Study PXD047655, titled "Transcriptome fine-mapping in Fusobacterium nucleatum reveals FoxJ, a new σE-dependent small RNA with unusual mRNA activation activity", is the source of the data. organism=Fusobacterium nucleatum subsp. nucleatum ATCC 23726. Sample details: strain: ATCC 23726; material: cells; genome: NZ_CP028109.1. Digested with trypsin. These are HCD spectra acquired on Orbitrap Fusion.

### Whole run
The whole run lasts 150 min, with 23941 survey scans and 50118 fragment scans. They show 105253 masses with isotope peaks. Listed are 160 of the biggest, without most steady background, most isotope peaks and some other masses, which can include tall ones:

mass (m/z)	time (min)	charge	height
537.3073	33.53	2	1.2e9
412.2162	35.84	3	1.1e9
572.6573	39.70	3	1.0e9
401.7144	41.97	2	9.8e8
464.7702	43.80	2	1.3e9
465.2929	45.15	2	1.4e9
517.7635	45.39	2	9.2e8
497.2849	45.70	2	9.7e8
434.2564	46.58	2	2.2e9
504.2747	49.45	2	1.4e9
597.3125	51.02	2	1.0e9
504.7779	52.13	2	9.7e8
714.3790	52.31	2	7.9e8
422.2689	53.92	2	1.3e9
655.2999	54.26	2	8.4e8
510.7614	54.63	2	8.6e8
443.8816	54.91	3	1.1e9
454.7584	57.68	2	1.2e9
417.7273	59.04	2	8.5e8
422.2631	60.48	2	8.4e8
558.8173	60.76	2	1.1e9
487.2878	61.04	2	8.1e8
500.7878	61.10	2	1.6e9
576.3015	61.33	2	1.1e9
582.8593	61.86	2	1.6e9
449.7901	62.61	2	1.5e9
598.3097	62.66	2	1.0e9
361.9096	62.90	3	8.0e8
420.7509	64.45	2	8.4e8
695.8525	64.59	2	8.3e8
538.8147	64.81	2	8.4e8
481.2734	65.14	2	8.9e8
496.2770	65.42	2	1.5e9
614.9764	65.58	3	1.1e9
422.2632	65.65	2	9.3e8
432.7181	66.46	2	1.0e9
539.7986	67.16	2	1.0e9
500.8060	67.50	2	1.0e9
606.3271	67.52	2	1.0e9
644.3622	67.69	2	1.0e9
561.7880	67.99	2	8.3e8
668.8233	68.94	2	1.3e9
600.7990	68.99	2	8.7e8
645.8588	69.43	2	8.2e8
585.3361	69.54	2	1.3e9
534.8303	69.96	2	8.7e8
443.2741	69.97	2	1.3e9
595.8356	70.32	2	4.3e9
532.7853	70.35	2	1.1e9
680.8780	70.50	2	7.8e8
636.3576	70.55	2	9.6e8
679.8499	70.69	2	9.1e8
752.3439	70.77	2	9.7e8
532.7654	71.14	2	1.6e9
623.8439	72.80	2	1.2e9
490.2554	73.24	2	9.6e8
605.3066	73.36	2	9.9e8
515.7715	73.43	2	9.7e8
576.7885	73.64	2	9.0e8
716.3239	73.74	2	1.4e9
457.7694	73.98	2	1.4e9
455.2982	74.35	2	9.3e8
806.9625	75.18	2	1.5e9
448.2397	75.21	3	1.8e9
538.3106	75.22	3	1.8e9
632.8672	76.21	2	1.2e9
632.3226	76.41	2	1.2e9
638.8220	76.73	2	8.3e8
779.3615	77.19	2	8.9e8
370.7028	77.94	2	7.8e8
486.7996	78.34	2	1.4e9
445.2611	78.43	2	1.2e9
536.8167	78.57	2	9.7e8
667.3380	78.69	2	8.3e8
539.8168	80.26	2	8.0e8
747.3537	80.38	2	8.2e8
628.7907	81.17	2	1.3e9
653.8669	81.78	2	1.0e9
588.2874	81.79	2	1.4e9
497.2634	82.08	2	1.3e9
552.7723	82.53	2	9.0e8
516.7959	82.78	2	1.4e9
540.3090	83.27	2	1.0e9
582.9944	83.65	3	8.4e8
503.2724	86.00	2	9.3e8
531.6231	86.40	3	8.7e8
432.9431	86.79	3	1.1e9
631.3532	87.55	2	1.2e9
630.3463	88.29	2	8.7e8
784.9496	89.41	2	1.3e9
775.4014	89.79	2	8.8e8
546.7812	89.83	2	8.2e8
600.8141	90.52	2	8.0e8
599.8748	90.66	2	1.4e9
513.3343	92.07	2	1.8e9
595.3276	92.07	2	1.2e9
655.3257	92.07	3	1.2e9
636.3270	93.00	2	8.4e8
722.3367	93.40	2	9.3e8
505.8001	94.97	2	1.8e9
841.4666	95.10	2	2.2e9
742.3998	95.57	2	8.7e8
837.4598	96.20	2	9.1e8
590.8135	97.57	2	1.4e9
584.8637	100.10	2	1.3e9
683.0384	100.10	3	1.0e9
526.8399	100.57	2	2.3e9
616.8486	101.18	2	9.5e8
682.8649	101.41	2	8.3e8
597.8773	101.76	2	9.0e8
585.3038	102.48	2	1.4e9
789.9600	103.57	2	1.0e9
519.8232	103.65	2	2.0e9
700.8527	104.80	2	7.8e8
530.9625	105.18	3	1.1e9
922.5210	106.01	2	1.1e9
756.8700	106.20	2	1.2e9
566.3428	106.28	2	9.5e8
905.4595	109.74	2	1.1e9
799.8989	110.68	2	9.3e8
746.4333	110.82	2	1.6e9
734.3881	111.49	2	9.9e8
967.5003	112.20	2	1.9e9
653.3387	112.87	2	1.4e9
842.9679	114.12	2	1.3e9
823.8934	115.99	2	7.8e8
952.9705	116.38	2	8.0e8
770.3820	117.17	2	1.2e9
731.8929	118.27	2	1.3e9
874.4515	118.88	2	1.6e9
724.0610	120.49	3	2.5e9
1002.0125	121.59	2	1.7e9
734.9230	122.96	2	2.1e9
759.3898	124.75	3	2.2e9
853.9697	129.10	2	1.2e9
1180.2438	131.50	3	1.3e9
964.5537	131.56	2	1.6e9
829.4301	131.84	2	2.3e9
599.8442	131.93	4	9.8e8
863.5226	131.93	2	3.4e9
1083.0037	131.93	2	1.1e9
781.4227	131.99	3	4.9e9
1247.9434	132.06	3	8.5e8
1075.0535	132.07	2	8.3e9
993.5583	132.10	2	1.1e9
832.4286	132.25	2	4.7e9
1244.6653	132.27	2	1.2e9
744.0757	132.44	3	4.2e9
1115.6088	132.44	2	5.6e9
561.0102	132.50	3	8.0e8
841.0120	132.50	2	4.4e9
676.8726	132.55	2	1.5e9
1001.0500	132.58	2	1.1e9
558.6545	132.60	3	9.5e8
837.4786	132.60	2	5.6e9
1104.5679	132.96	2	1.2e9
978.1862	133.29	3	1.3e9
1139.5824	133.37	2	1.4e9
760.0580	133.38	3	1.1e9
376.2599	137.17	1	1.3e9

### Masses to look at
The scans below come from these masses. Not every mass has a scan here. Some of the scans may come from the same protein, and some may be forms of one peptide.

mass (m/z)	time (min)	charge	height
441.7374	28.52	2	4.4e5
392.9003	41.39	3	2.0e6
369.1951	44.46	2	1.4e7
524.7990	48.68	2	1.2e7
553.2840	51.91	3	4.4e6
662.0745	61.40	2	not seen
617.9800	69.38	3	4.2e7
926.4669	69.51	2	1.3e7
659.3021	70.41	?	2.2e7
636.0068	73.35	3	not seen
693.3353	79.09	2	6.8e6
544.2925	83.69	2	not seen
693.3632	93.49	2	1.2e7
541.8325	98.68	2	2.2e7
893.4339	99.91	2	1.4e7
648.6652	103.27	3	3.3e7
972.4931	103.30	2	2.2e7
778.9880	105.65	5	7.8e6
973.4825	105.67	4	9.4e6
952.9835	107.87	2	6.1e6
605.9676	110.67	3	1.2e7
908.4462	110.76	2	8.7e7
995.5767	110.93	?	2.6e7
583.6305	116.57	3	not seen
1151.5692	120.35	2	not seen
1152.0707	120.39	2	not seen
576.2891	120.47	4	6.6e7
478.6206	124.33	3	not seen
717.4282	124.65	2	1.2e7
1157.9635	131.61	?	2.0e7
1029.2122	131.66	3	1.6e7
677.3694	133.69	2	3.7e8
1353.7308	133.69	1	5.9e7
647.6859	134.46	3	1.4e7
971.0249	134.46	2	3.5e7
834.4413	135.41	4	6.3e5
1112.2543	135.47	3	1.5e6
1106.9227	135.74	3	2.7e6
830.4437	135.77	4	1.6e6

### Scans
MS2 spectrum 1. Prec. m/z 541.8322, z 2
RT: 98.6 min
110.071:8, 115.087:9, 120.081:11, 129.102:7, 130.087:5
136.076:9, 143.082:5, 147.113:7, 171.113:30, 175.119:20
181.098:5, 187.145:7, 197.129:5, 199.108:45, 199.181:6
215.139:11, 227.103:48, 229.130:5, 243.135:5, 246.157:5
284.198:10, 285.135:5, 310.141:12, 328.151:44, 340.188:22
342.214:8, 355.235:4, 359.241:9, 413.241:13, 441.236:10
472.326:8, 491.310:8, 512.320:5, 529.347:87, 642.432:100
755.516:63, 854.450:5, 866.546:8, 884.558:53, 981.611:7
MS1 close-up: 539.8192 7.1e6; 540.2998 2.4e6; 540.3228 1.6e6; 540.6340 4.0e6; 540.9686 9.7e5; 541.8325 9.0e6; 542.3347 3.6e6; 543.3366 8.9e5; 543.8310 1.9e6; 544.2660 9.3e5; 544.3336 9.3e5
Peptide call: TPEIIGILAR
Conf.: firm, 99%
Source protein: Tetratricopeptide repeat protein (HMPREF0397_1350, D5RDR5)
Peak labels: y6+ (642.432), y5+ (529.347), y7+ (755.516), y8+ (884.558), PE internal (227.103), b2+ (199.108), b3+ (328.151), a2+ (171.113), PEI internal (340.188), y1+ (175.119), a4+ (413.241), b3-H2O+ (310.141), EI-CO internal (215.139), IIG internal (284.198), b4+ (441.236), y3+ (359.241), y3-NH3+ (342.214), y8-H2O+ (866.546), y9++ (491.310), y4+ (472.326), y9+ (981.611), EI internal (243.135), y2-NH3+ (229.130), y5-NH3+ (512.320), y2+ (246.157), b2-H2O+ (181.098), GILA internal (355.235)

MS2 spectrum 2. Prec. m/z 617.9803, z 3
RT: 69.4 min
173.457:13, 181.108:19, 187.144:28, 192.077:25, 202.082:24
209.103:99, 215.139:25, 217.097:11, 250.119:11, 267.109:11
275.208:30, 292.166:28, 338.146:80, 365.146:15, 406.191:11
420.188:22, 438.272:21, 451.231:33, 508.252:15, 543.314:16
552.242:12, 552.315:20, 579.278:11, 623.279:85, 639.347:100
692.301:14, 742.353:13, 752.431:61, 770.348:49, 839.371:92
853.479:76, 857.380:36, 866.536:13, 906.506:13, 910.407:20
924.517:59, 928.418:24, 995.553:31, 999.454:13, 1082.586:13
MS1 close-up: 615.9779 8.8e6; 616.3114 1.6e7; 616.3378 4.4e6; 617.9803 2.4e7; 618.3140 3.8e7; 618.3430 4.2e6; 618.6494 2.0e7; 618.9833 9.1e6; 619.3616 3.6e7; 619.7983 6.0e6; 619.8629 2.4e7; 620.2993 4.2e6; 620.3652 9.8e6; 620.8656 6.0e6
Peptide call: AHEIGDFSAATLSNYKK
Conf.: firm, 99%
Source protein: FAD dependent oxidoreductase (fixC, D5REM2)
Peak labels: y5+ (639.347), b2+ (209.103), b8-H2O+ (839.371), b6+ (623.279), b3+ (338.146), y7+ (853.479), y6+ (752.431), y8+ (924.517), b7+ (770.348), b8+ (857.380), b4+ (451.231), y9+ (995.553), y2+ (275.208), TL-CO internal (187.144), YK internal (292.166), TL internal (215.139), SN internal (202.082), b9+ (928.418), b8-H2O++ (420.188), y3+ (438.272), y4+ (552.315), b9-H2O+ (910.407), a2+ (181.108), SNY internal (365.146), b5+ (508.252), b10+ (999.454), a7+ (742.353), y8-H2O+ (906.506), y10+ (1082.586), HE internal (267.109)

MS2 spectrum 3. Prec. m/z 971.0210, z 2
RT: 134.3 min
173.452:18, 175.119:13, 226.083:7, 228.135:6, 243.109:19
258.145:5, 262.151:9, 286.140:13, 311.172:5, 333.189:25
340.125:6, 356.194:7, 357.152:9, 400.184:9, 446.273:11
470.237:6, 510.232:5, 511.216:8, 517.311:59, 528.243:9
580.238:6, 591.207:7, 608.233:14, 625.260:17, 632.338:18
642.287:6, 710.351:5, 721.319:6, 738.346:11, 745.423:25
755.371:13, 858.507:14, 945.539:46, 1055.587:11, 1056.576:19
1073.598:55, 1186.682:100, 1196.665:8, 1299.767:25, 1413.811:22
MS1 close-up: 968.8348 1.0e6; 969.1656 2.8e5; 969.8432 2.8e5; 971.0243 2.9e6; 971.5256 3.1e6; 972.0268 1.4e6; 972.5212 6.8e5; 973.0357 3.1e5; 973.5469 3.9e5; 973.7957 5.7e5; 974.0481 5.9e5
Peptide call: DGLNQNIIQSILDAIASR
Conf.: firm, 99%
Source protein: RNA-binding protein, YhbY family (HMPREF0397_1142, D5RD57)
Peak labels: y11+ (1186.682), y5+ (517.311), y10+ (1073.598), y9+ (945.539), y7+ (745.423), y12+ (1299.767), y3+ (333.189), y13+ (1413.811), NQ internal (243.109), y10-NH3+ (1056.576), y6+ (632.338), b6-NH3+ (625.260), y8+ (858.507), b7+ (755.371), b3+ (286.140), y1+ (175.119), b7-NH3+ (738.346), y4+ (446.273), y10-H2O+ (1055.587), NQN internal (357.152), b5+ (528.243), y2+ (262.151), b4+ (400.184), b5-NH3+ (511.216), LNQ internal (356.194), LN internal (228.135), LNQN internal (470.237), b6+ (642.287), a3+ (258.145), b5-H2O+ (510.232)

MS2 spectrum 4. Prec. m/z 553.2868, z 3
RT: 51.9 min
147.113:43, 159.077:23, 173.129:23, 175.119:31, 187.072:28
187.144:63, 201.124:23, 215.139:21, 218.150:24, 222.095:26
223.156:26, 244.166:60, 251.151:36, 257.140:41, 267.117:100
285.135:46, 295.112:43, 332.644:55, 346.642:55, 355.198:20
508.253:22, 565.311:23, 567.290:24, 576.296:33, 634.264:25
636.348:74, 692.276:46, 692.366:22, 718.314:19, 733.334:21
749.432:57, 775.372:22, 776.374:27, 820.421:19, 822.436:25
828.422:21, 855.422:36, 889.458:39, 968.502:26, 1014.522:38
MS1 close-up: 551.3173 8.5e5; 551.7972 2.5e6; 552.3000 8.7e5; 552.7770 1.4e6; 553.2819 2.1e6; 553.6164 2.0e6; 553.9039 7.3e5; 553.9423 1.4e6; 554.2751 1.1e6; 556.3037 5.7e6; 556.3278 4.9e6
Peptide call: MYVIHSVAEHTTAAK
Conf.: fair, 80%
Source protein: FAD dependent oxidoreductase (fixC, D5REM2), if the peptide is right
Peak labels: a2+ (267.117), b2+ (295.112), y1+ (147.113), y10+ (1014.522), y11++ (576.296), y11-H2O++ (567.290), y2+ (218.150), y2-NH3+ (201.124), y8+ (828.422)

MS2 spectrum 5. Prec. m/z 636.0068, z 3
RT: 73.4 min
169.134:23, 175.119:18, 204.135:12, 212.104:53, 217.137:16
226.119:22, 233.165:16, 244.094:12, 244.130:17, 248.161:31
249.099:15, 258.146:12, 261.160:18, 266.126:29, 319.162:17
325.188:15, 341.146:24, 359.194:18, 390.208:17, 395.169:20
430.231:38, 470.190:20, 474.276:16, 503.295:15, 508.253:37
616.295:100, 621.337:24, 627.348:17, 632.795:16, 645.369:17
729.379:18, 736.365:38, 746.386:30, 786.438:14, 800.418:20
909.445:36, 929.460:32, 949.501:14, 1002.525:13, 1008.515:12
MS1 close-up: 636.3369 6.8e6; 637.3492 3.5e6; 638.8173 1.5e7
Peptide call: HQEIIDKIEALPNEEK
Conf.: good, 90%
Source protein: Tetratricopeptide repeat protein (HMPREF0397_1350, D5RDR5)
Peak labels: y5+ (616.295), b6+ (736.365), b4+ (508.253), y8+ (929.460), b2+ (266.126), b5+ (621.337), PNE internal (341.146), y7+ (800.418), PNEE internal (470.190), b3+ (395.169), y6+ (729.379), b2-NH3+ (249.099), LPN internal (325.188), y2-H2O+ (258.146)

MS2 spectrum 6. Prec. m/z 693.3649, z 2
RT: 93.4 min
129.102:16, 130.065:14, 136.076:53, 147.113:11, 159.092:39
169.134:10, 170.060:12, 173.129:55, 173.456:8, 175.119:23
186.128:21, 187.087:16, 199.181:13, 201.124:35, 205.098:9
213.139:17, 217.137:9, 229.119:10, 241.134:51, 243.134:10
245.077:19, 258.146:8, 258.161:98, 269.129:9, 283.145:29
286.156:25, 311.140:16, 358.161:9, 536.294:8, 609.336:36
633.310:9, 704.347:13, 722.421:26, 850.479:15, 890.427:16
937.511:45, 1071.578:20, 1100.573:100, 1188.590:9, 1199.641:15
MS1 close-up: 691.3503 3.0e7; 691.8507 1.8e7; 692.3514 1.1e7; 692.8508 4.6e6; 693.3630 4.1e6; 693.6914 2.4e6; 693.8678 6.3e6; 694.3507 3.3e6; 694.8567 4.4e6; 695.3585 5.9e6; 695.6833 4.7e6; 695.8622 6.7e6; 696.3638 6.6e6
Peptide call: WVYSQLGYTLR
Conf.: firm, 99%
Source protein: Tetratricopeptide repeat protein (HMPREF0397_1350, D5RDR5)
Peak labels: y9+ (1100.573), a2+ (258.161), imm. Y (136.076), y8+ (937.511), imm. W (159.092), y5+ (609.336), y6+ (722.421), b2+ (286.156), y1+ (175.119), y10+ (1199.641), y7+ (850.479)

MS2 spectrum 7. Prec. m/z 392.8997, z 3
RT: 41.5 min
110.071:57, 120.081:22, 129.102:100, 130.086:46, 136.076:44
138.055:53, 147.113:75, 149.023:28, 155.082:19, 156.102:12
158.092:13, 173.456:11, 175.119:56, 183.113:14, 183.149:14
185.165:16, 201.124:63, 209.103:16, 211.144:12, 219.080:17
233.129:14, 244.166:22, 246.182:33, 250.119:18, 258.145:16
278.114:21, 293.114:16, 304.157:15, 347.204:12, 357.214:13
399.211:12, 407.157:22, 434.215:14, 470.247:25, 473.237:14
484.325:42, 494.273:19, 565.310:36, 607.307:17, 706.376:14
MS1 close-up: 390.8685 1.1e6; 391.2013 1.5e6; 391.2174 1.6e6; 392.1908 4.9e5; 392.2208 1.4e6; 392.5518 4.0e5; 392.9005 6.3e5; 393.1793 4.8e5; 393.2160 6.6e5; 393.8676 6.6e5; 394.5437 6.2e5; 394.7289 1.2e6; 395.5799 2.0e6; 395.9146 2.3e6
Peptide call: KAHNLEPIVR
Conf.: tentative, 60%
Source protein: RNA-binding protein, YhbY family (HMPREF0397_1142, D5RD57), if the peptide is right
Peak labels: imm. H (110.071), y1+ (175.119), y4+ (484.325), b2-NH3+ (183.113), b4-NH3+ (434.215), y1-NH3+ (158.092)

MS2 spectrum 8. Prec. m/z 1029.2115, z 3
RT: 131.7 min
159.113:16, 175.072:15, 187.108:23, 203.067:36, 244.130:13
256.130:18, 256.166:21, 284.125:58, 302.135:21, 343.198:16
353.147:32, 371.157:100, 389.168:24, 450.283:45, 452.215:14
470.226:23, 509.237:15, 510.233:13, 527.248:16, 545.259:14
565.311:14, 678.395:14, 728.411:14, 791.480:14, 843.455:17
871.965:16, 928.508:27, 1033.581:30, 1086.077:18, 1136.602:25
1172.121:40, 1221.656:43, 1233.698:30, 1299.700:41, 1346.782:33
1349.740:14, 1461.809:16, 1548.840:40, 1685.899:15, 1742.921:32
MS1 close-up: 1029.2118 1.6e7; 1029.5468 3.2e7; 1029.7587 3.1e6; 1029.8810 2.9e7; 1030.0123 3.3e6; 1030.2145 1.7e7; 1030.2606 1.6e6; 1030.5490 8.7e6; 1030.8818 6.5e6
Peptide call: DSVSVGVVATLSDIGHSDLSINQLLDRFK
Conf.: firm, 99%
Source protein: FAD dependent oxidoreductase (fixC, D5REM2)
Peak labels: b4-H2O+ (371.157), b3-H2O+ (284.125), y3+ (450.283), y22++ (1221.656), y24++ (1299.700), y21++ (1172.121), y13+ (1548.840), b2+ (203.067), y11+ (1346.782), y15+ (1742.921), y8+ (1033.581), y10+ (1233.698), y16++ (928.508), y20++ (1136.602), b4+ (389.168), SV internal (187.108), b5-H2O+ (470.226), VGV internal (256.166), b3+ (302.135), y19++ (1086.077), y14++ (843.455), b6-H2O+ (527.248), y15++ (871.965), y12+ (1461.809), SV-CO internal (159.113), VSVG internal (343.198), a2+ (175.072), y14+ (1685.899), y5+ (678.395), b6+ (545.259), y4+ (565.311), y6+ (791.480), SVG internal (244.130)

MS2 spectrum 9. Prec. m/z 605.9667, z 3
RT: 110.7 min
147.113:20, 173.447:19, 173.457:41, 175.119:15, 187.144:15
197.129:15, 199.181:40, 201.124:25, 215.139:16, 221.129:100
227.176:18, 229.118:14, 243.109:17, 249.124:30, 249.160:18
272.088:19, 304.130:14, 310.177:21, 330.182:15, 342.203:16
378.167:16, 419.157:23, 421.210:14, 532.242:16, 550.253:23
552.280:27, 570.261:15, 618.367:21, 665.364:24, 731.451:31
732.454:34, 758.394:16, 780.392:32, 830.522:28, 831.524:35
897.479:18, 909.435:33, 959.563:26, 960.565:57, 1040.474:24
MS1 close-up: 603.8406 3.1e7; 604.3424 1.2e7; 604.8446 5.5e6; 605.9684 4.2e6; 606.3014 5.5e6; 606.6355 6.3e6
Peptide call: LIDSSFIMEDLNQYK
Conf.: firm, 99%
Source protein: FAD dependent oxidoreductase (fixC, D5REM2)
Peak labels: a2+ (199.181), y7+ (909.435), y6+ (780.392), y4+ (552.280), y8+ (1040.474), y5+ (665.364), y2+ (310.177), y1+ (147.113), b2+ (227.176), b3+ (342.203), y3-NH3+ (421.210)

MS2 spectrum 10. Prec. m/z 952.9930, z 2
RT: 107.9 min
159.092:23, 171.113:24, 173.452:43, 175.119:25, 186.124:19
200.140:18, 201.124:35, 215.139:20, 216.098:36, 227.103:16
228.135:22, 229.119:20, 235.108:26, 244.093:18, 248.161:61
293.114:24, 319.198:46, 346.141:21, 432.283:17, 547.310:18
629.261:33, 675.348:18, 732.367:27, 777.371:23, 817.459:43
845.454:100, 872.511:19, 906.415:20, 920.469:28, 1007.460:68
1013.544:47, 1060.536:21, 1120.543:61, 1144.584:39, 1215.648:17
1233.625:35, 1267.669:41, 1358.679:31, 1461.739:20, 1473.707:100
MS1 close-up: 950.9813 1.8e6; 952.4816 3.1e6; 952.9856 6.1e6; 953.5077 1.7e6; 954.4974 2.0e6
Peptide call: REIFEGLPAMVDDIATK
Conf.: firm, 99%
Source protein: FAD dependent oxidoreductase (fixC, D5REM2)
Peak labels: b7+ (845.454), b13+ (1473.707), y2+ (248.161), b9+ (1013.544), y3+ (319.198), a7+ (817.459), b10+ (1144.584), PAMVDD internal (629.261), b12+ (1358.679), b6+ (732.367), MVD internal (346.141), y10+ (1060.536), b5+ (675.348), y5+ (547.310), y4+ (432.283)
Probable second peptide in the scan: TNNLDLLITESAGLC[+57.0215]NR, charge 2, m/z 952.48; its peaks: y1+ (175.119), b2+ (216.098), y7+ (777.371), y8+ (906.415), y9+ (1007.460), y10+ (1120.543), y11+ (1233.625), y13+ (1461.739)

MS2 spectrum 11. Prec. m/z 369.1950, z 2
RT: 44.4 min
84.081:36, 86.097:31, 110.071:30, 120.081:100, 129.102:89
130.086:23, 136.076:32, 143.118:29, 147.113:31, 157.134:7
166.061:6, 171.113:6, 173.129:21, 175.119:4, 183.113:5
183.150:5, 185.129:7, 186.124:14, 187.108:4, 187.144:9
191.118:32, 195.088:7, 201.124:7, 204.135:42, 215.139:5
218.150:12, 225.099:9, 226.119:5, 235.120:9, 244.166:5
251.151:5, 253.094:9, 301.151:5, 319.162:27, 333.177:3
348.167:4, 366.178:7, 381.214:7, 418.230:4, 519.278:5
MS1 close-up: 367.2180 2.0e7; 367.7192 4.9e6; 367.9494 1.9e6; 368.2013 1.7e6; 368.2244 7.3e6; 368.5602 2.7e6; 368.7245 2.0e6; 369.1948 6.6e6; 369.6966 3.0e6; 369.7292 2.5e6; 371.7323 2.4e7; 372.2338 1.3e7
Peptide call: AFTVDGK
Conf.: firm, 99%
Source protein: FAD dependent oxidoreductase (fixC, D5REM2)
Peak labels: imm. F (120.081), y1-H2O+ (129.102), y2+ (204.135), imm. K-NH3 (84.081), a2+ (191.118), y1+ (147.113), y3+ (319.162), y1-NH3+ (130.086), y2-H2O+ (186.124), y3-H2O+ (301.151), y5+ (519.278), y4+ (418.230), y2-NH3+ (187.108)

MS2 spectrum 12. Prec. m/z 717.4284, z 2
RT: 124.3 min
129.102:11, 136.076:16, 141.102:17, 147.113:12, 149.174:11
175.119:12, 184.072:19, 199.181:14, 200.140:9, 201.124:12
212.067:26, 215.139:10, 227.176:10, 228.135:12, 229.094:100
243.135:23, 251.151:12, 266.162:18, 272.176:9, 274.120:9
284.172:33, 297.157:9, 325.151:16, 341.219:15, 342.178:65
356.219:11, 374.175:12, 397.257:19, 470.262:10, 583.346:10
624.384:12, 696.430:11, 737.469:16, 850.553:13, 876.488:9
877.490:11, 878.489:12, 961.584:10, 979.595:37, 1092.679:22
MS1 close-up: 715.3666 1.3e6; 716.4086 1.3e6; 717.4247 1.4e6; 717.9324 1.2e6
Peptide call: NNLIELLNILHK
Conf.: firm, 99%
Source protein: Tetratricopeptide repeat protein (HMPREF0397_1350, D5RDR5)
Peak labels: b2+ (229.094), b3+ (342.178), y8+ (979.595), y2+ (284.172), b2-NH3+ (212.067), IE internal (243.135), y9+ (1092.679), y3+ (397.257), y2-H2O+ (266.162), y6+ (737.469), b3-NH3+ (325.151), NLI internal (341.219), LI-CO internal (199.181), y7+ (850.553), y1+ (147.113), LH internal (251.151), y5+ (624.384), NL internal (228.135), LIE internal (356.219), y1-H2O+ (129.102), IE-CO internal (215.139), LI internal (227.176), y8-H2O+ (961.584), NLIE internal (470.262), NL-CO internal (200.140)

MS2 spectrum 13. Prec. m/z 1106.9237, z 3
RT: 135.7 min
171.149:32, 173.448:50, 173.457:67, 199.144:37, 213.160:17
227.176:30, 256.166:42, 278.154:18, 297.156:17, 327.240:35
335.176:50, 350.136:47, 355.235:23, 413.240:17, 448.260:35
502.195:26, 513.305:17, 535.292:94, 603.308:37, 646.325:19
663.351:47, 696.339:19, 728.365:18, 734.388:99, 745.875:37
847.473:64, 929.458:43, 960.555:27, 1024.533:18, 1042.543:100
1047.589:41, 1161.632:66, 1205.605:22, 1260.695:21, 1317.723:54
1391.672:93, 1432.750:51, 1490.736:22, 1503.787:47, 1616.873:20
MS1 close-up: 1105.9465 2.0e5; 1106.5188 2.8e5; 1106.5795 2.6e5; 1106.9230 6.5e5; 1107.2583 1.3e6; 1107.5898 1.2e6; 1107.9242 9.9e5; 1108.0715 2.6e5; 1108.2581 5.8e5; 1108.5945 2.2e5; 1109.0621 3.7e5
Peptide call: VVGVSATGEELYADVVILADGVNSLLAQSLGMK
Conf.: firm, 99%
Source protein: FAD dependent oxidoreductase (fixC, D5REM2)
Peak labels: b11+ (1042.543), y7+ (734.388), y5+ (535.292), b14+ (1391.672), y11+ (1161.632), y8+ (847.473), y13+ (1317.723), y14+ (1432.750), y3+ (335.176), YAD internal (350.136), y6+ (663.351), y15+ (1503.787), b10+ (929.458), b3+ (256.166), y10+ (1047.589), b2+ (199.144), a4+ (327.240), y4+ (448.260), a2+ (171.149), IL internal (227.176), y9+ (960.555), b4+ (355.235), b12+ (1205.605), b15+ (1490.736), y12+ (1260.695), y16+ (1616.873), y6-NH3+ (646.325), y2+ (278.154), b11-H2O+ (1024.533), ILAD internal (413.240), VI internal (213.160), b6+ (513.305)

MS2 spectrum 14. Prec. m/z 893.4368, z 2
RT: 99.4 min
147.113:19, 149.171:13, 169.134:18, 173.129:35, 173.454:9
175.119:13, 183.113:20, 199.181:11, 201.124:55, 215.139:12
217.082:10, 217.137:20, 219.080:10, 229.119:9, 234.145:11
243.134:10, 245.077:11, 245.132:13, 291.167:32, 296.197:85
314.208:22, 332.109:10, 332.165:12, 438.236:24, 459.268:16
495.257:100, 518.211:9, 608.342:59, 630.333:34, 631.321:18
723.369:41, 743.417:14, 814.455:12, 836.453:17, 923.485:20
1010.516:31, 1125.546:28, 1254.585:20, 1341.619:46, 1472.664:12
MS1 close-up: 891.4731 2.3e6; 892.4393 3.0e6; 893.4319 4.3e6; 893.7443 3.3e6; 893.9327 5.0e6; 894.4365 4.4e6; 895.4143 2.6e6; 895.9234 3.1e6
Peptide call: ISLMSEDSSLDIGFGSK
Conf.: firm, 99%
Source protein: FAD dependent oxidoreductase (fixC, D5REM2)
Peak labels: y5+ (495.257), b3-H2O+ (296.197), y6+ (608.342), b2+ (201.124), y13+ (1341.619), y7+ (723.369), a2+ (173.129), y3+ (291.167), y10+ (1010.516), y11+ (1125.546), y4+ (438.236), b3+ (314.208), b2-H2O+ (183.113), LM-CO internal (217.137), y9+ (923.485), y12+ (1254.585), y1+ (147.113), y8+ (836.453), LM internal (245.132), y14+ (1472.664), SLM internal (332.165), ED internal (245.077), y2+ (234.145), SED internal (332.109), MS internal (219.080), SE internal (217.082), LD internal (229.119)

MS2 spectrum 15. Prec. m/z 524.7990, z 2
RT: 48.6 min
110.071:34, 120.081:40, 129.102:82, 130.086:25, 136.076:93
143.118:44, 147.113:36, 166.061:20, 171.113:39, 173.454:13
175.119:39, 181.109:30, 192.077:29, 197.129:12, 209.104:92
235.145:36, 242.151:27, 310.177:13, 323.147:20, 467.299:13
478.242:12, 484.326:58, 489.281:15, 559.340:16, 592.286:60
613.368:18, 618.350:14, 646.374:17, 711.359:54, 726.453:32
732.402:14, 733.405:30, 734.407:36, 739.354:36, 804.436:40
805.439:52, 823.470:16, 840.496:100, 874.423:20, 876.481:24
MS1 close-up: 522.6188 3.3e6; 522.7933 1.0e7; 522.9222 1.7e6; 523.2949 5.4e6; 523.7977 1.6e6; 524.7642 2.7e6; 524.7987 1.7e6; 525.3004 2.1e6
Peptide call: AHNLEPIVR
Conf.: firm, 99%
Source protein: RNA-binding protein, YhbY family (HMPREF0397_1142, D5RD57)
Peak labels: y7+ (840.496), b2+ (209.104), y4+ (484.326), y1+ (175.119), imm. H (110.071), y6+ (726.453), a2+ (181.109), b3+ (323.147), y5+ (613.368), y7-NH3+ (823.470), y8++ (489.281), y4-NH3+ (467.299)

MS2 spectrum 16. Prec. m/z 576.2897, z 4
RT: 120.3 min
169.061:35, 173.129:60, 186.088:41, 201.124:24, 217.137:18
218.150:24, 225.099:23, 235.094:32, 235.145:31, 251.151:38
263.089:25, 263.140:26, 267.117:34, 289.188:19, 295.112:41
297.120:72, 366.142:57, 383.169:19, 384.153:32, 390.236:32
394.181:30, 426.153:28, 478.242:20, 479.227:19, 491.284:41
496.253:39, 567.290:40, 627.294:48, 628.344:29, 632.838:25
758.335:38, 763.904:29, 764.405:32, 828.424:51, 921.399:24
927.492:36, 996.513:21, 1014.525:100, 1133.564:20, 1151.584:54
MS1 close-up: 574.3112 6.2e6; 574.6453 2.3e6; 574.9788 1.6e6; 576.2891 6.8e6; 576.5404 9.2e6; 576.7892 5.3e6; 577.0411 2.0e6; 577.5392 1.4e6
Peptide call: QGQSLMMYVIHSVAEHTTAAK
Conf.: firm, 99%
Source protein: FAD dependent oxidoreductase (fixC, D5REM2)
Peak labels: y10+ (1014.525), b3-NH3+ (297.120), y11+ (1151.584), y8+ (828.424), b6-H2O+ (627.294), b2+ (186.088), MY internal (295.112), y5+ (491.284), y11-H2O++ (567.290), b5-H2O+ (496.253), IH internal (251.151), b7-H2O+ (758.335), y9+ (927.492), b2-NH3+ (169.061), MY-CO internal (267.117), b4-NH3+ (384.153), MM-CO internal (235.094), y14++ M+1 (764.405), y4+ (390.236), YV-CO internal (235.145), MYV internal (394.181), y14++ (763.904), y6+ (628.344), MMY internal (426.153), YV internal (263.140), MM internal (263.089), y12++ (632.838), y2+ (218.150), b8-H2O+ (921.399), y2-NH3+ (201.124), HS internal (225.099), y10-H2O+ (996.513), y3+ (289.188), b4-H2O+ (383.169)

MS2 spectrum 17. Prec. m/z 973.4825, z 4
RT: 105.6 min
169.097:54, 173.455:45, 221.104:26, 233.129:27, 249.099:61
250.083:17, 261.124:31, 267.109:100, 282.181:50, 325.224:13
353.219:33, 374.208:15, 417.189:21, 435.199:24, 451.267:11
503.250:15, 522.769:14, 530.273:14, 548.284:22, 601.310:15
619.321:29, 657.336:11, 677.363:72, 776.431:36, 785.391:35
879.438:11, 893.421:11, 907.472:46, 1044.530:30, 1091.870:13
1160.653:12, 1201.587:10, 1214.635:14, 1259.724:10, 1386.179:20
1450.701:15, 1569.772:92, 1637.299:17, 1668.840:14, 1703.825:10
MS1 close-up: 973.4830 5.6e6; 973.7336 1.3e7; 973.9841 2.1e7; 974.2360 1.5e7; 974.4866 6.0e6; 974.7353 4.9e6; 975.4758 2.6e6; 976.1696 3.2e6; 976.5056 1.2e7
Peptide call: EHPAIAPYLEGGTSIEYSGHLVPEEGLHMVPELYR
Conf.: good, 90%
Source protein: FAD dependent oxidoreductase (fixC, D5REM2)
Peak labels: b2+ (267.109), y13+ (1569.772), y5+ (677.363), b2-H2O+ (249.099), PA internal (169.097), PAI internal (282.181), y7+ (907.472), y6+ (776.431), y13++ (785.391), PAIA internal (353.219), PY internal (261.124), y8+ (1044.530), b6+ (619.321), PY-CO internal (233.129), b4+ (435.199), b5+ (548.284), b4-H2O+ (417.189), PYLE internal (503.250), b6-H2O+ (601.310), PYL internal (374.208), y8++ (522.769), b5-H2O+ (530.273), y10+ (1214.635), y14+ (1668.840), b8+ (879.438), y3+ (451.267)

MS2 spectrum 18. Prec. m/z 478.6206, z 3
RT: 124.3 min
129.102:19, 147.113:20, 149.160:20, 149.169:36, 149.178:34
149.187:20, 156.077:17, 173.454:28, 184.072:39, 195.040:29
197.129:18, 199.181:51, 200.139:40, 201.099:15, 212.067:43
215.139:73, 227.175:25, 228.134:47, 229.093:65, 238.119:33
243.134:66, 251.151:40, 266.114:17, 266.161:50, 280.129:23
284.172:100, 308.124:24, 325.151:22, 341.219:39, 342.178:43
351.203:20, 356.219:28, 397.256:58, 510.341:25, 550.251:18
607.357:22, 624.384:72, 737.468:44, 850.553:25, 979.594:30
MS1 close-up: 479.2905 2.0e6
Same neutral mass as scan 12, at another charge and at about the same time. Recurring here: scan 12's b3+, y1+, y2+, y3+, y5+, y6+, y7+ and y8+.
Peptide call: NNLIELLNILHK
Conf.: firm, 99%
Source protein: Tetratricopeptide repeat protein (HMPREF0397_1350, D5RDR5)
Peak labels: y2+ (284.172), IE-CO internal (215.139), y5+ (624.384), IE internal (243.134), b2+ (229.093), y3+ (397.256), LI-CO internal (199.181), y2-H2O+ (266.161), NL internal (228.134), y6+ (737.468), b2-NH3+ (212.067), b3+ (342.178), LH internal (251.151), NL-CO internal (200.139), NLI internal (341.219), y8+ (979.594), LIE internal (356.219), y7+ (850.553), LI internal (227.175), y4+ (510.341), y5-NH3+ (607.357), b3-NH3+ (325.151), y1+ (147.113), y1-H2O+ (129.102), a2+ (201.099)

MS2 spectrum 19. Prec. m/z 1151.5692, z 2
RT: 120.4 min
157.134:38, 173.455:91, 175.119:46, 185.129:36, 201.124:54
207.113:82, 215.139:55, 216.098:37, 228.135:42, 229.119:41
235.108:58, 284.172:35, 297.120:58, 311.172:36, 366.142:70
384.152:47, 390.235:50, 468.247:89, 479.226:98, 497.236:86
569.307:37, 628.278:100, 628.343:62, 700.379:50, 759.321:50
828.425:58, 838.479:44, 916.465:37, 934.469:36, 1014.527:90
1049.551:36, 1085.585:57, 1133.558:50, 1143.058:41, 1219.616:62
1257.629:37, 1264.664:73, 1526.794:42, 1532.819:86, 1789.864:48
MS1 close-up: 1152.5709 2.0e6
Same neutral mass as scan 16, in a different charge state and at about the same time. The peaks in common include scan 16's y4+, y6+, y8+ and y10+.
Peptide call: QGQSLMMYVIHSVAEHTTAAK
Conf.: good, 90%
Source protein: FAD dependent oxidoreductase (fixC, D5REM2)
Peak labels: b6-NH3+ (628.278), y10+ (1014.527), b5-NH3+ (497.236), y12+ (1264.664), y6+ (628.343), y8+ (828.425), b3-NH3+ (297.120), y2-NH3+ (201.124), y4+ (390.235), b10-H2O+ (1133.558), b7-NH3+ (759.321), b4-NH3+ (384.152), y14+ (1526.794), p-NH3++ (1143.058)

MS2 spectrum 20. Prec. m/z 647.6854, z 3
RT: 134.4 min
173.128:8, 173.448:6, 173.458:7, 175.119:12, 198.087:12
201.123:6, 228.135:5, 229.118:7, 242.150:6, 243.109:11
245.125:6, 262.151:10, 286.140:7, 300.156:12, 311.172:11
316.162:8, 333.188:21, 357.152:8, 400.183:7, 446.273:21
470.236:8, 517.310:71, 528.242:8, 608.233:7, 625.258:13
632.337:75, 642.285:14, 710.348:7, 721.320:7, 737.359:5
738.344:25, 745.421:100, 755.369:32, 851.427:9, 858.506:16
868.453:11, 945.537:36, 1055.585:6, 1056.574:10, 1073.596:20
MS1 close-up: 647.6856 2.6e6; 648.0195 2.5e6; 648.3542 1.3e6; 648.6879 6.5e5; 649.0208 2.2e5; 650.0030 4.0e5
The same neutral mass as scan 3, in a different charge state and at about the same time. Shared peaks include that scan's y3+, y4+, y5+, y6+, y7+, y8+, y9+ and y10+.
Peptide call: DGLNQNIIQSILDAIASR
Conf.: firm, 99%
Source protein: RNA-binding protein, YhbY family (HMPREF0397_1142, D5RD57)
Peak labels: y7+ (745.421), y6+ (632.337), y5+ (517.310), y9+ (945.537), b7+ (755.369), b7-NH3+ (738.344), y3+ (333.188), y4+ (446.273), y10+ (1073.596), y8+ (858.506), b6+ (642.285), b6-NH3+ (625.258), y1+ (175.119), LDA internal (300.156), NQ internal (243.109), b8+ (868.453), y10-NH3+ (1056.574), y2+ (262.151), b8-NH3+ (851.427), LNQN internal (470.236), SI-CO internal (173.128), y3-NH3+ (316.162), NQN internal (357.152), b5+ (528.242), b3+ (286.140), b4+ (400.183), LD internal (229.118), SI internal (201.123), y2-NH3+ (245.125), IQ internal (242.150), y10-H2O+ (1055.585), b7-H2O+ (737.359), LN internal (228.135)

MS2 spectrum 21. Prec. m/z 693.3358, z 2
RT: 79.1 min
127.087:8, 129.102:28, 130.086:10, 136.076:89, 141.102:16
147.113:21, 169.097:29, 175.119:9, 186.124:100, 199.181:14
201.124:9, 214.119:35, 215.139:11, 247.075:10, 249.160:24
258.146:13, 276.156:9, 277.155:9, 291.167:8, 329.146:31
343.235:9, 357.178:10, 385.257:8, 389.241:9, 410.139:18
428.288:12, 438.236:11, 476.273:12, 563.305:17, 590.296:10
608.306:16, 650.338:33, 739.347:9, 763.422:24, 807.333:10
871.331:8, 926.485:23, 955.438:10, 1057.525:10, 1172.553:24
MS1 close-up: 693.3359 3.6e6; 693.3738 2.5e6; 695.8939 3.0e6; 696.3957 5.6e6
Peptide call: NVDMYLSSSLEK
Conf.: firm, 99%
Source protein: Tetratricopeptide repeat protein (HMPREF0397_1350, D5RDR5)
Peak labels: a2+ (186.124), imm. Y (136.076), b2+ (214.119), y6+ (650.338), b3+ (329.146), y1-H2O+ (129.102), y7+ (763.422), y10+ (1172.553), YL-CO internal (249.160), y8+ (926.485), y1+ (147.113), DMY internal (410.139), y5+ (563.305), y2-H2O+ (258.146), y4+ (476.273), y1-NH3+ (130.086), DM internal (247.075), y9+ (1057.525), YL internal (277.155), y3+ (389.241), y2+ (276.156), LS internal (201.124)
Probable second peptide in the scan: EIVHEMFSYADGC[+57.0215]TM[+15.9949]SGK, charge 3, m/z 693.29; its peaks: y3+ (291.167), b5+ (608.306), b6+ (739.347), y8+ (871.331)

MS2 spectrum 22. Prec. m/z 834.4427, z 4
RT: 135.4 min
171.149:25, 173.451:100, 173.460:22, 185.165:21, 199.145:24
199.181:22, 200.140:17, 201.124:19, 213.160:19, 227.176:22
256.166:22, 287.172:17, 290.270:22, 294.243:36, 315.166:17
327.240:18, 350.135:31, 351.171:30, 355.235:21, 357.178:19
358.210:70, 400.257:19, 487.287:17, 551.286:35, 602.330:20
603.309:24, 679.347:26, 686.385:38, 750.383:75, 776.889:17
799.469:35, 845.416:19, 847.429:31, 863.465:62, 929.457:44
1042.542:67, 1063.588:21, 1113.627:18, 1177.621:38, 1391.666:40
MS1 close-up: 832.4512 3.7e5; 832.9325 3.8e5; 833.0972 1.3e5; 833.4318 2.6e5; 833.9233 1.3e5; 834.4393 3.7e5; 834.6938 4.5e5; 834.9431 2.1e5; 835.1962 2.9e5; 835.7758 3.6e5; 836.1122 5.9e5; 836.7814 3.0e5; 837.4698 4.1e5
Relative to scan 13, this peptide measures about 15.99 Da heavier. Shared peaks include scan 13's b2+, b3+, b4+, b10+, b11+ and b14+. Shifted by that mass: scan 13's y3+ to 351.171, y5+ to 551.286, y6+ to 679.347, y7+ to 750.383, y8+ to 863.465.
Peptide call: VVGVSATGEELYADVVILADGVNSLLAQSLGM[+15.9949]K
Conf.: good, 90%
Source protein: FAD dependent oxidoreductase (fixC, D5REM2)
Peak labels: y7+ (750.383), b11+ (1042.542), y8+ (863.465), b10+ (929.457), b14+ (1391.666), y11+ (1177.621), y7-CH4SO+ (686.385), y5+ (551.286), y8-CH4SO+ (799.469), YAD internal (350.135), y3+ (351.171), y6+ (679.347), a2+ (171.149), b2+ (199.145), IL-CO internal (199.181), IL internal (227.176), b3+ (256.166), VI-CO internal (185.165), y10+ (1063.588), b4+ (355.235), y4-CH4SO+ (400.257), VI internal (213.160), SL internal (201.124), LADG internal (357.178), a4+ (327.240), y11-CH4SO+ (1113.627), NSL internal (315.166), y5-CH4SO+ (487.287), y3-CH4SO+ (287.172)

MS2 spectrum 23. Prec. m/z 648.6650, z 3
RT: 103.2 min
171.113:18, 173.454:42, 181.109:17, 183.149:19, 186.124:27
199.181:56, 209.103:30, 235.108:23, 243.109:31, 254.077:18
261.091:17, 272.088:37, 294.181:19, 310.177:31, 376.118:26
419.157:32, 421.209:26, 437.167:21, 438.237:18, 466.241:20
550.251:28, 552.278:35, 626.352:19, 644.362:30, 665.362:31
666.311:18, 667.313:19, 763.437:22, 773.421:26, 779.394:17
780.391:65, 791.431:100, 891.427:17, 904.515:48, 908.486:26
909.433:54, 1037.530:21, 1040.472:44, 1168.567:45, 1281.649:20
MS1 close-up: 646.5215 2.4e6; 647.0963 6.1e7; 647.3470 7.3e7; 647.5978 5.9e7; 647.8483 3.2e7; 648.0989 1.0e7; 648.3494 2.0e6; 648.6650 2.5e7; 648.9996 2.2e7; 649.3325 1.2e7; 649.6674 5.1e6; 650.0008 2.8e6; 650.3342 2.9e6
Relative to scan 9, the neutral mass is about 128.09 Da heavier. The peaks in common include that scan's y2+, y4+, y5+, y6+, y7+ and y8+.
Peptide call: KLIDSSFIMEDLNQYK
Conf.: firm, 99%
Source protein: FAD dependent oxidoreductase (fixC, D5REM2)
Peak labels: b7+ (791.431), y6+ (780.391), y7+ (909.433), b8+ (904.515), y8+ (1040.472), y4+ (552.278), y2+ (310.177), y5+ (665.362), NQ internal (243.109), b6+ (644.362), y3-NH3+ (421.209), MED internal (376.118), b7-H2O+ (773.421), SF internal (235.108), a7+ (763.437), DSSF internal (437.167), b6-H2O+ (626.352), y3+ (438.237), ME internal (261.091), y7-H2O+ (891.427)

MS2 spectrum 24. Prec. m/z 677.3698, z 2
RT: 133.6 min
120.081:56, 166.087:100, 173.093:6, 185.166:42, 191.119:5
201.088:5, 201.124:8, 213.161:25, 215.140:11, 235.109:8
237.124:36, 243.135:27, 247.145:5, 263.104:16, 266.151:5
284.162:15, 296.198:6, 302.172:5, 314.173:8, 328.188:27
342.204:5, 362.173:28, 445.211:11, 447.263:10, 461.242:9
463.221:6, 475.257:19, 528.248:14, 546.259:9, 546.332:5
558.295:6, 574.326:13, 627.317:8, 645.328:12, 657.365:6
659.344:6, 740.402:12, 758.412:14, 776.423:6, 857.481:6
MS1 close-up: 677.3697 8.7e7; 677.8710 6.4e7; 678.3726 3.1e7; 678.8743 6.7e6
Peptide call: LVDFVTTVLEAF
Conf.: firm, 99%
Source protein: FAD dependent oxidoreductase (fixC, D5REM2)
Peak labels: y1+ (166.087), imm. F (120.081), a2+ (185.166), y2+ (237.124), VDF internal (362.173), b3+ (328.188), LE internal (243.135), b2+ (213.161), b4+ (475.257), DF internal (263.104), VTT-H2O internal (284.162), b7-H2O+ (758.412), b5+ (574.326), LE-CO internal (215.140), a4+ (447.263), y4-H2O+ (461.242), LEA internal (314.173), VT internal (201.124), DF-CO internal (235.109), EA-CO internal (173.093), b8-H2O+ (857.481), b7+ (776.423), DFVT internal (463.221), b6-H2O+ (657.365), EA internal (201.088), VTT internal (302.172), FV internal (247.145), a5+ (546.332), VLE internal (342.204)

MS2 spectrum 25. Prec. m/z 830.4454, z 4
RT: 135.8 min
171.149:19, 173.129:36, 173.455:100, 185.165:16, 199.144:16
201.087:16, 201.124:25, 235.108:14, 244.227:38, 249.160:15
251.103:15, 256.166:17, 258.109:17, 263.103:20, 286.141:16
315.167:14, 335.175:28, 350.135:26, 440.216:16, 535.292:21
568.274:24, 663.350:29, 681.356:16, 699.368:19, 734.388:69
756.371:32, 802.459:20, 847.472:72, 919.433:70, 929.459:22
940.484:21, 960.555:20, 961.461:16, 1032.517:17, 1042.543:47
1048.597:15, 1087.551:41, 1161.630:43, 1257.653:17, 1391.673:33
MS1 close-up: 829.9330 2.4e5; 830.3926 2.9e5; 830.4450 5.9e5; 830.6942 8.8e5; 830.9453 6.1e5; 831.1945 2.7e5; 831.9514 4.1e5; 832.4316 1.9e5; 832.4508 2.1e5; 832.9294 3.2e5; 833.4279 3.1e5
Same neutral mass as scan 13, in a different charge state and at about the same time. The peaks in common include scan 13's b14+, y3+, y5+, y6+, y7+, y8+, y9+ and y11+.
Peptide call: VVGVSATGEELYADVVILADGVNSLLAQSLGMK
Conf.: good, 90%
Source protein: FAD dependent oxidoreductase (fixC, D5REM2)
Peak labels: y8+ (847.472), y7+ (734.388), b11+ (1042.543), y11+ (1161.630), b14+ (1391.673), y6+ (663.350), y3+ (335.175), YAD internal (350.135), b10+ (929.459), y5+ (535.292), y9+ (960.555), a2+ (171.149), b3+ (256.166), ADV internal (286.141), b2+ (199.144), NSL internal (315.167)
Probable second peptide in the scan: QAEASVLFDFADYIYSNNFFK, charge 3, m/z 830.39; its peaks: b7+ (699.368), y6+ (756.371), y7+ (919.433), b9+ (961.461), y8+ (1032.517)

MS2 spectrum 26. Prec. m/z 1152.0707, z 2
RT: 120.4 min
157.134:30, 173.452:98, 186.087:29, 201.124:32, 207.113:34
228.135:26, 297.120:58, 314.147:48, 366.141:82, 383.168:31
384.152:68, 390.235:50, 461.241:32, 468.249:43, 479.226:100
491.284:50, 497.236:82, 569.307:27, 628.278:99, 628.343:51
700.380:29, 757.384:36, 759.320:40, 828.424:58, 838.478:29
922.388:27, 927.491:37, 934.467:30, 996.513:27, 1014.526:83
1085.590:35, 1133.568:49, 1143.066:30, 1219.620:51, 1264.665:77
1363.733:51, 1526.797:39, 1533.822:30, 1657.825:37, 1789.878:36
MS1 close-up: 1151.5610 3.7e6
Peptide call: QGQSLMMYVIHSVAEHTTAAK as its M+1 isotope
Conf.: firm, 98%
Source protein: FAD dependent oxidoreductase (fixC, D5REM2)
Peak labels: b6-NH3+ (628.278), y10+ (1014.526), b5-NH3+ (497.236), y12+ (1264.665), b4-NH3+ (384.152), y8+ (828.424), b3-NH3+ (297.120), y13+ (1363.733), y6+ (628.343), y4+ (390.235), y5+ (491.284), b3+ (314.147), b7-NH3+ (759.320), y14+ (1526.797), y15+ (1657.825), y9+ (927.491), y7+ (757.384), y2-NH3+ (201.124), b4-H2O+ (383.168), p-NH3++ (1143.066), b2+ (186.087), y10-H2O+ (996.513), b8-NH3+ (922.388)

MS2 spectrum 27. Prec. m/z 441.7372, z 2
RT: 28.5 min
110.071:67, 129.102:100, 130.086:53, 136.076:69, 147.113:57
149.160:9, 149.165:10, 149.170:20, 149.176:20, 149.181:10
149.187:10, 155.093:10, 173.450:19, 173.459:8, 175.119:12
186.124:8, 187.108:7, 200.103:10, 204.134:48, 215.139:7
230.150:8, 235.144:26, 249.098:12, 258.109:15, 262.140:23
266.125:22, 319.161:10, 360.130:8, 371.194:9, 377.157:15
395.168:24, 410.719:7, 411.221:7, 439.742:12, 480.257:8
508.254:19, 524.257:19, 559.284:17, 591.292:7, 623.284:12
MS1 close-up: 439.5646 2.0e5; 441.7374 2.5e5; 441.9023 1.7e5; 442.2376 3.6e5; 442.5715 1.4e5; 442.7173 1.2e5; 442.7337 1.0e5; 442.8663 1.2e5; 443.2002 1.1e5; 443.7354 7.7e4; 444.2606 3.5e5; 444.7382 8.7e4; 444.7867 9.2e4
Relative to scan 5, this peptide measures about 1023.54 Da lighter. The peaks in common include that scan's b2+, b3+ and b4+.
Peptide call: HQEIIDK
Conf.: good, 85%
Source protein: Tetratricopeptide repeat protein (HMPREF0397_1350, D5RDR5)
Peak labels: y1-H2O+ (129.102), imm. H (110.071), y1+ (147.113), y1-NH3+ (130.086), b3+ (395.168), y2+ (262.140), b2+ (266.125), b4+ (508.254), b3-H2O+ (377.157), b2-NH3+ (249.098), QEI internal (371.194), a4+ (480.257)

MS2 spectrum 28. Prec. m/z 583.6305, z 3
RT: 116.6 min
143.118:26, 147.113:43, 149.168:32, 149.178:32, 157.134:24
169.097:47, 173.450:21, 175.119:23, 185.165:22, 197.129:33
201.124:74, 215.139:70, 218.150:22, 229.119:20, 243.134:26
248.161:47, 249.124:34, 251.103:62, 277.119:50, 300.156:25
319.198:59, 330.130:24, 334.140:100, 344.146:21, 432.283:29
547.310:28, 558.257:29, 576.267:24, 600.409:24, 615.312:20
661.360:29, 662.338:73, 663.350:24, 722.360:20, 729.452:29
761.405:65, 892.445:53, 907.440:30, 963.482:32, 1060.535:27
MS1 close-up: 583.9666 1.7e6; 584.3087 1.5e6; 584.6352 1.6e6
Relative to scan 10, this peptide measures about 156.10 Da lighter. Shared peaks include scan 10's y2+, y3+, y4+, y5+ and y10+. Moved by the same mass: scan 10's b6+ to 576.267 (b5+ here).
Peptide call: EIFEGLPAMVDDIATK
Conf.: firm, 99%
Source protein: FAD dependent oxidoreductase (fixC, D5REM2)
Peak labels: FEG internal (334.140), DI-CO internal (201.124), y6+ (662.338), a2+ (215.139), y7+ (761.405), y3+ (319.198), y8+ (892.445), FE internal (277.119), PA internal (169.097), y2+ (248.161), y1+ (147.113), FE-CO internal (249.124), y9+ (963.482), y4+ (432.283), b5-H2O+ (558.257), y5+ (547.310), y10+ (1060.535), b2+ (243.134), EGL internal (300.156), b5+ (576.267), VDD internal (330.130), DDI internal (344.146), DI internal (229.119)

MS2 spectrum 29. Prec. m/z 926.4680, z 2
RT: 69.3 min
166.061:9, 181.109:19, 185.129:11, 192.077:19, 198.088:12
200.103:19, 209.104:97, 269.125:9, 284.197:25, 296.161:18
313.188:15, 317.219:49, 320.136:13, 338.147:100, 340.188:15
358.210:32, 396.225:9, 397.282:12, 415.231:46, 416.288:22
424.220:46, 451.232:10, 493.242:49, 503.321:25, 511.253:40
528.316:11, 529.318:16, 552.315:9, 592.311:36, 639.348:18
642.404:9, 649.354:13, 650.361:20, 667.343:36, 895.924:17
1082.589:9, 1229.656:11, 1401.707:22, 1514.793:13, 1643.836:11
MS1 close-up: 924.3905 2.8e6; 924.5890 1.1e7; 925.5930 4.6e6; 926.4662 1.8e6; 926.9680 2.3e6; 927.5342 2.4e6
The same neutral mass as scan 2, in a different charge state and at about the same time. Shared peaks include that scan's b2+, b3+, b4+, y4+, y5+ and y10+.
Peptide call: AHEIGDFSAATLSNYKK
Conf.: good, 90%
Source protein: FAD dependent oxidoreductase (fixC, D5REM2)
Peak labels: b3+ (338.147), b2+ (209.104), SNYK internal (493.242), y13+ (1401.707), a2+ (181.109), y5+ (639.348), y14+ (1514.793), b3-H2O+ (320.136), y15+ (1643.836), y11+ (1229.656), b4+ (451.232), y10+ (1082.589), y4+ (552.315)

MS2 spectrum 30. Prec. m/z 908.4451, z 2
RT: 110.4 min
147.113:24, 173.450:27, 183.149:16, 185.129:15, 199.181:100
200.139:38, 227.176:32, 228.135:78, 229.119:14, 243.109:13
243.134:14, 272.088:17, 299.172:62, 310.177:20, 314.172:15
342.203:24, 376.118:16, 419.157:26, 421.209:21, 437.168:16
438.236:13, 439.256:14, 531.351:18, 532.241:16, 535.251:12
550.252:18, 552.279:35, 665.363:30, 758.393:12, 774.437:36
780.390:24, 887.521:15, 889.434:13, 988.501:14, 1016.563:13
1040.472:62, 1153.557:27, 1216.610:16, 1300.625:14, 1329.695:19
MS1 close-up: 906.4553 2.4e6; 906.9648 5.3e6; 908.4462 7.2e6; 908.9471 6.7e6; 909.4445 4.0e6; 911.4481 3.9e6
Same neutral mass as scan 9, in a different charge state and at about the same time. Recurring here: scan 9's b2+, b3+, y1+, y2+, y4+, y5+, y6+ and y8+.
Peptide call: LIDSSFIMEDLNQYK
Conf.: firm, 99%
Source protein: FAD dependent oxidoreductase (fixC, D5REM2)
Peak labels: a2+ (199.181), y8+ (1040.472), y4+ (552.279), b2+ (227.176), y5+ (665.363), y9+ (1153.557), y1+ (147.113), y6+ (780.390), b3+ (342.203), y3-NH3+ (421.209), y2+ (310.177), DSSF internal (437.168), MED internal (376.118), ID internal (229.119), y10+ (1300.625), y3+ (438.236), NQ internal (243.109), y4-NH3+ (535.251)
Probable second peptide in the scan: NLALEMQEIGADSIAIK, charge 2, m/z 908.48; its peaks: b2+ (228.135), b3+ (299.172), y5+ (531.351), y8+ (774.437), y9+ (887.521), y10+ (1016.563)

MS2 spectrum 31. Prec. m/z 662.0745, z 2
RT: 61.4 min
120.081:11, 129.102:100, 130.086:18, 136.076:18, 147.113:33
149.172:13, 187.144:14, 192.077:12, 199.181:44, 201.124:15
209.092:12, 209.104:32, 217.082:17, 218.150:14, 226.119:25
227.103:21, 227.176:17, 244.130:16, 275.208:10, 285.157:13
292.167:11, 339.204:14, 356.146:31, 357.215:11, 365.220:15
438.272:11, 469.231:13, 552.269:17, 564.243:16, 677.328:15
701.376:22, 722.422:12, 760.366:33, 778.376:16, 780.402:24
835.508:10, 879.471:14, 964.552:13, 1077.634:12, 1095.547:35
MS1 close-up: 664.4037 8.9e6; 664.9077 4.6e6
Peptide call: not identified

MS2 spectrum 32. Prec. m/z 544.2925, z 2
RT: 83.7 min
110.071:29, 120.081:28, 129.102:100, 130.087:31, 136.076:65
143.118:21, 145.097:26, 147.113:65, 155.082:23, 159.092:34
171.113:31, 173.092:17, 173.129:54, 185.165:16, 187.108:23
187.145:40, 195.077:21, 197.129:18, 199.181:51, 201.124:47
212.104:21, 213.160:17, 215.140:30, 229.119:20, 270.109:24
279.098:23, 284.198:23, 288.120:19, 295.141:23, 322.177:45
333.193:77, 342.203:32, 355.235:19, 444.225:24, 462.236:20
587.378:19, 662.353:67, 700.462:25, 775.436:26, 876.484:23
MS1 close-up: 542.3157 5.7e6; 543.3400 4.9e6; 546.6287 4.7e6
Peptide call: NPTISLEWK
Conf.: firm, 99%
Source protein: RNA-binding protein, YhbY family (HMPREF0397_1142, D5RD57)
Peak labels: y1-H2O+ (129.102), y2+ (333.193), y5+ (662.353), y1+ (147.113), imm. W (159.092), y1-NH3+ (130.087), y6+ (775.436), y3-H2O+ (444.225), b3-H2O+ (295.141), y7+ (876.484), b2-NH3+ (195.077), b2+ (212.104), y3+ (462.236)

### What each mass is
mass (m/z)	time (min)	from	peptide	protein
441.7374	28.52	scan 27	HQEIIDK	Tetratricopeptide repeat protein (D5RDR5)
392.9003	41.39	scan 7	KAHNLEPIVR (uncertain)	RNA-binding protein, YhbY family (D5RD57), if the peptide is right
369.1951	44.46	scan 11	AFTVDGK	fixC
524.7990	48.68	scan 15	AHNLEPIVR	RNA-binding protein, YhbY family (D5RD57)
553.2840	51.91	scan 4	MYVIHSVAEHTTAAK (uncertain)	fixC, if the peptide is right
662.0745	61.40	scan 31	not assigned	-
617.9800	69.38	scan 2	AHEIGDFSAATLSNYKK	fixC
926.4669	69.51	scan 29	AHEIGDFSAATLSNYKK	fixC
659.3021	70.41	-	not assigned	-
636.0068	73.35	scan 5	HQEIIDKIEALPNEEK	Tetratricopeptide repeat protein (D5RDR5)
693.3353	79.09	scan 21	NVDMYLSSSLEK	Tetratricopeptide repeat protein (D5RDR5)
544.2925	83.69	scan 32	NPTISLEWK	RNA-binding protein, YhbY family (D5RD57)
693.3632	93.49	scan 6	WVYSQLGYTLR	Tetratricopeptide repeat protein (D5RDR5)
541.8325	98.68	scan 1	TPEIIGILAR	Tetratricopeptide repeat protein (D5RDR5)
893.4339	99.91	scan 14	ISLMSEDSSLDIGFGSK	fixC
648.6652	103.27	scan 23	KLIDSSFIMEDLNQYK	fixC
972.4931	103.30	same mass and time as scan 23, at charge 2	KLIDSSFIMEDLNQYK	fixC
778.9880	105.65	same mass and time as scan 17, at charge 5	EHPAIAPYLEGGTSIEYSGHLVPEEGLHMVPELYR	fixC
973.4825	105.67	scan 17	EHPAIAPYLEGGTSIEYSGHLVPEEGLHMVPELYR	fixC
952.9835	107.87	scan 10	REIFEGLPAMVDDIATK	fixC
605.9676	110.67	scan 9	LIDSSFIMEDLNQYK	fixC
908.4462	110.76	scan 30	LIDSSFIMEDLNQYK	fixC
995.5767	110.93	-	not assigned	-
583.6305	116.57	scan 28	EIFEGLPAMVDDIATK	fixC
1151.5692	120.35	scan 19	QGQSLMMYVIHSVAEHTTAAK	fixC
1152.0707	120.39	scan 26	QGQSLMMYVIHSVAEHTTAAK as its M+1 isotope	fixC
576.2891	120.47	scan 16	QGQSLMMYVIHSVAEHTTAAK	fixC
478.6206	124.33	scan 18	NNLIELLNILHK	Tetratricopeptide repeat protein (D5RDR5)
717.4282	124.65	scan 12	NNLIELLNILHK	Tetratricopeptide repeat protein (D5RDR5)
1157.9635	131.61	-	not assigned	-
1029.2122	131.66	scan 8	DSVSVGVVATLSDIGHSDLSINQLLDRFK	fixC
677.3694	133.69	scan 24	LVDFVTTVLEAF	fixC
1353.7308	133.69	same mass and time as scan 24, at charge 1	LVDFVTTVLEAF	fixC
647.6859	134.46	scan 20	DGLNQNIIQSILDAIASR	RNA-binding protein, YhbY family (D5RD57)
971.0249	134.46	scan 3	DGLNQNIIQSILDAIASR	RNA-binding protein, YhbY family (D5RD57)
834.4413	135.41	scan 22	VVGVSATGEELYADVVILADGVNSLLAQSLGM[+15.9949]K	fixC
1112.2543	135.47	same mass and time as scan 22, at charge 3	VVGVSATGEELYADVVILADGVNSLLAQSLGM[+15.9949]K	fixC
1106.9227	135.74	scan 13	VVGVSATGEELYADVVILADGVNSLLAQSLGMK	fixC
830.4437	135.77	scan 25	VVGVSATGEELYADVVILADGVNSLLAQSLGMK	fixC

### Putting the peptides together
- Scans 1, 5, 6, 12, 18, 21 and 27: 6 peptides of Tetratricopeptide repeat protein (HMPREF0397_1350, D5RDR5). These scans cover residues 3-14, 18-43, 190-200 and 632-643 of its 665 residues.
- Scans 2, 8, 9, 10, 11, 13, 14, 16, 17, 19, 22, 23, 24, 25, 26, 28, 29 and 30: 12 peptides of FAD dependent oxidoreductase (fixC, D5REM2). These scans cover residues 77-93, 142-174, 232-295, 335-366 and 375-431 of its 431 residues. Scan 4 may belong here too.
- Scans 3, 15, 20 and 32: 3 peptides of RNA-binding protein, YhbY family (HMPREF0397_1142, D5RD57). These scans cover residues 13-21, 25-42 and 89-97 of its 99 residues. Scan 7 may belong here too.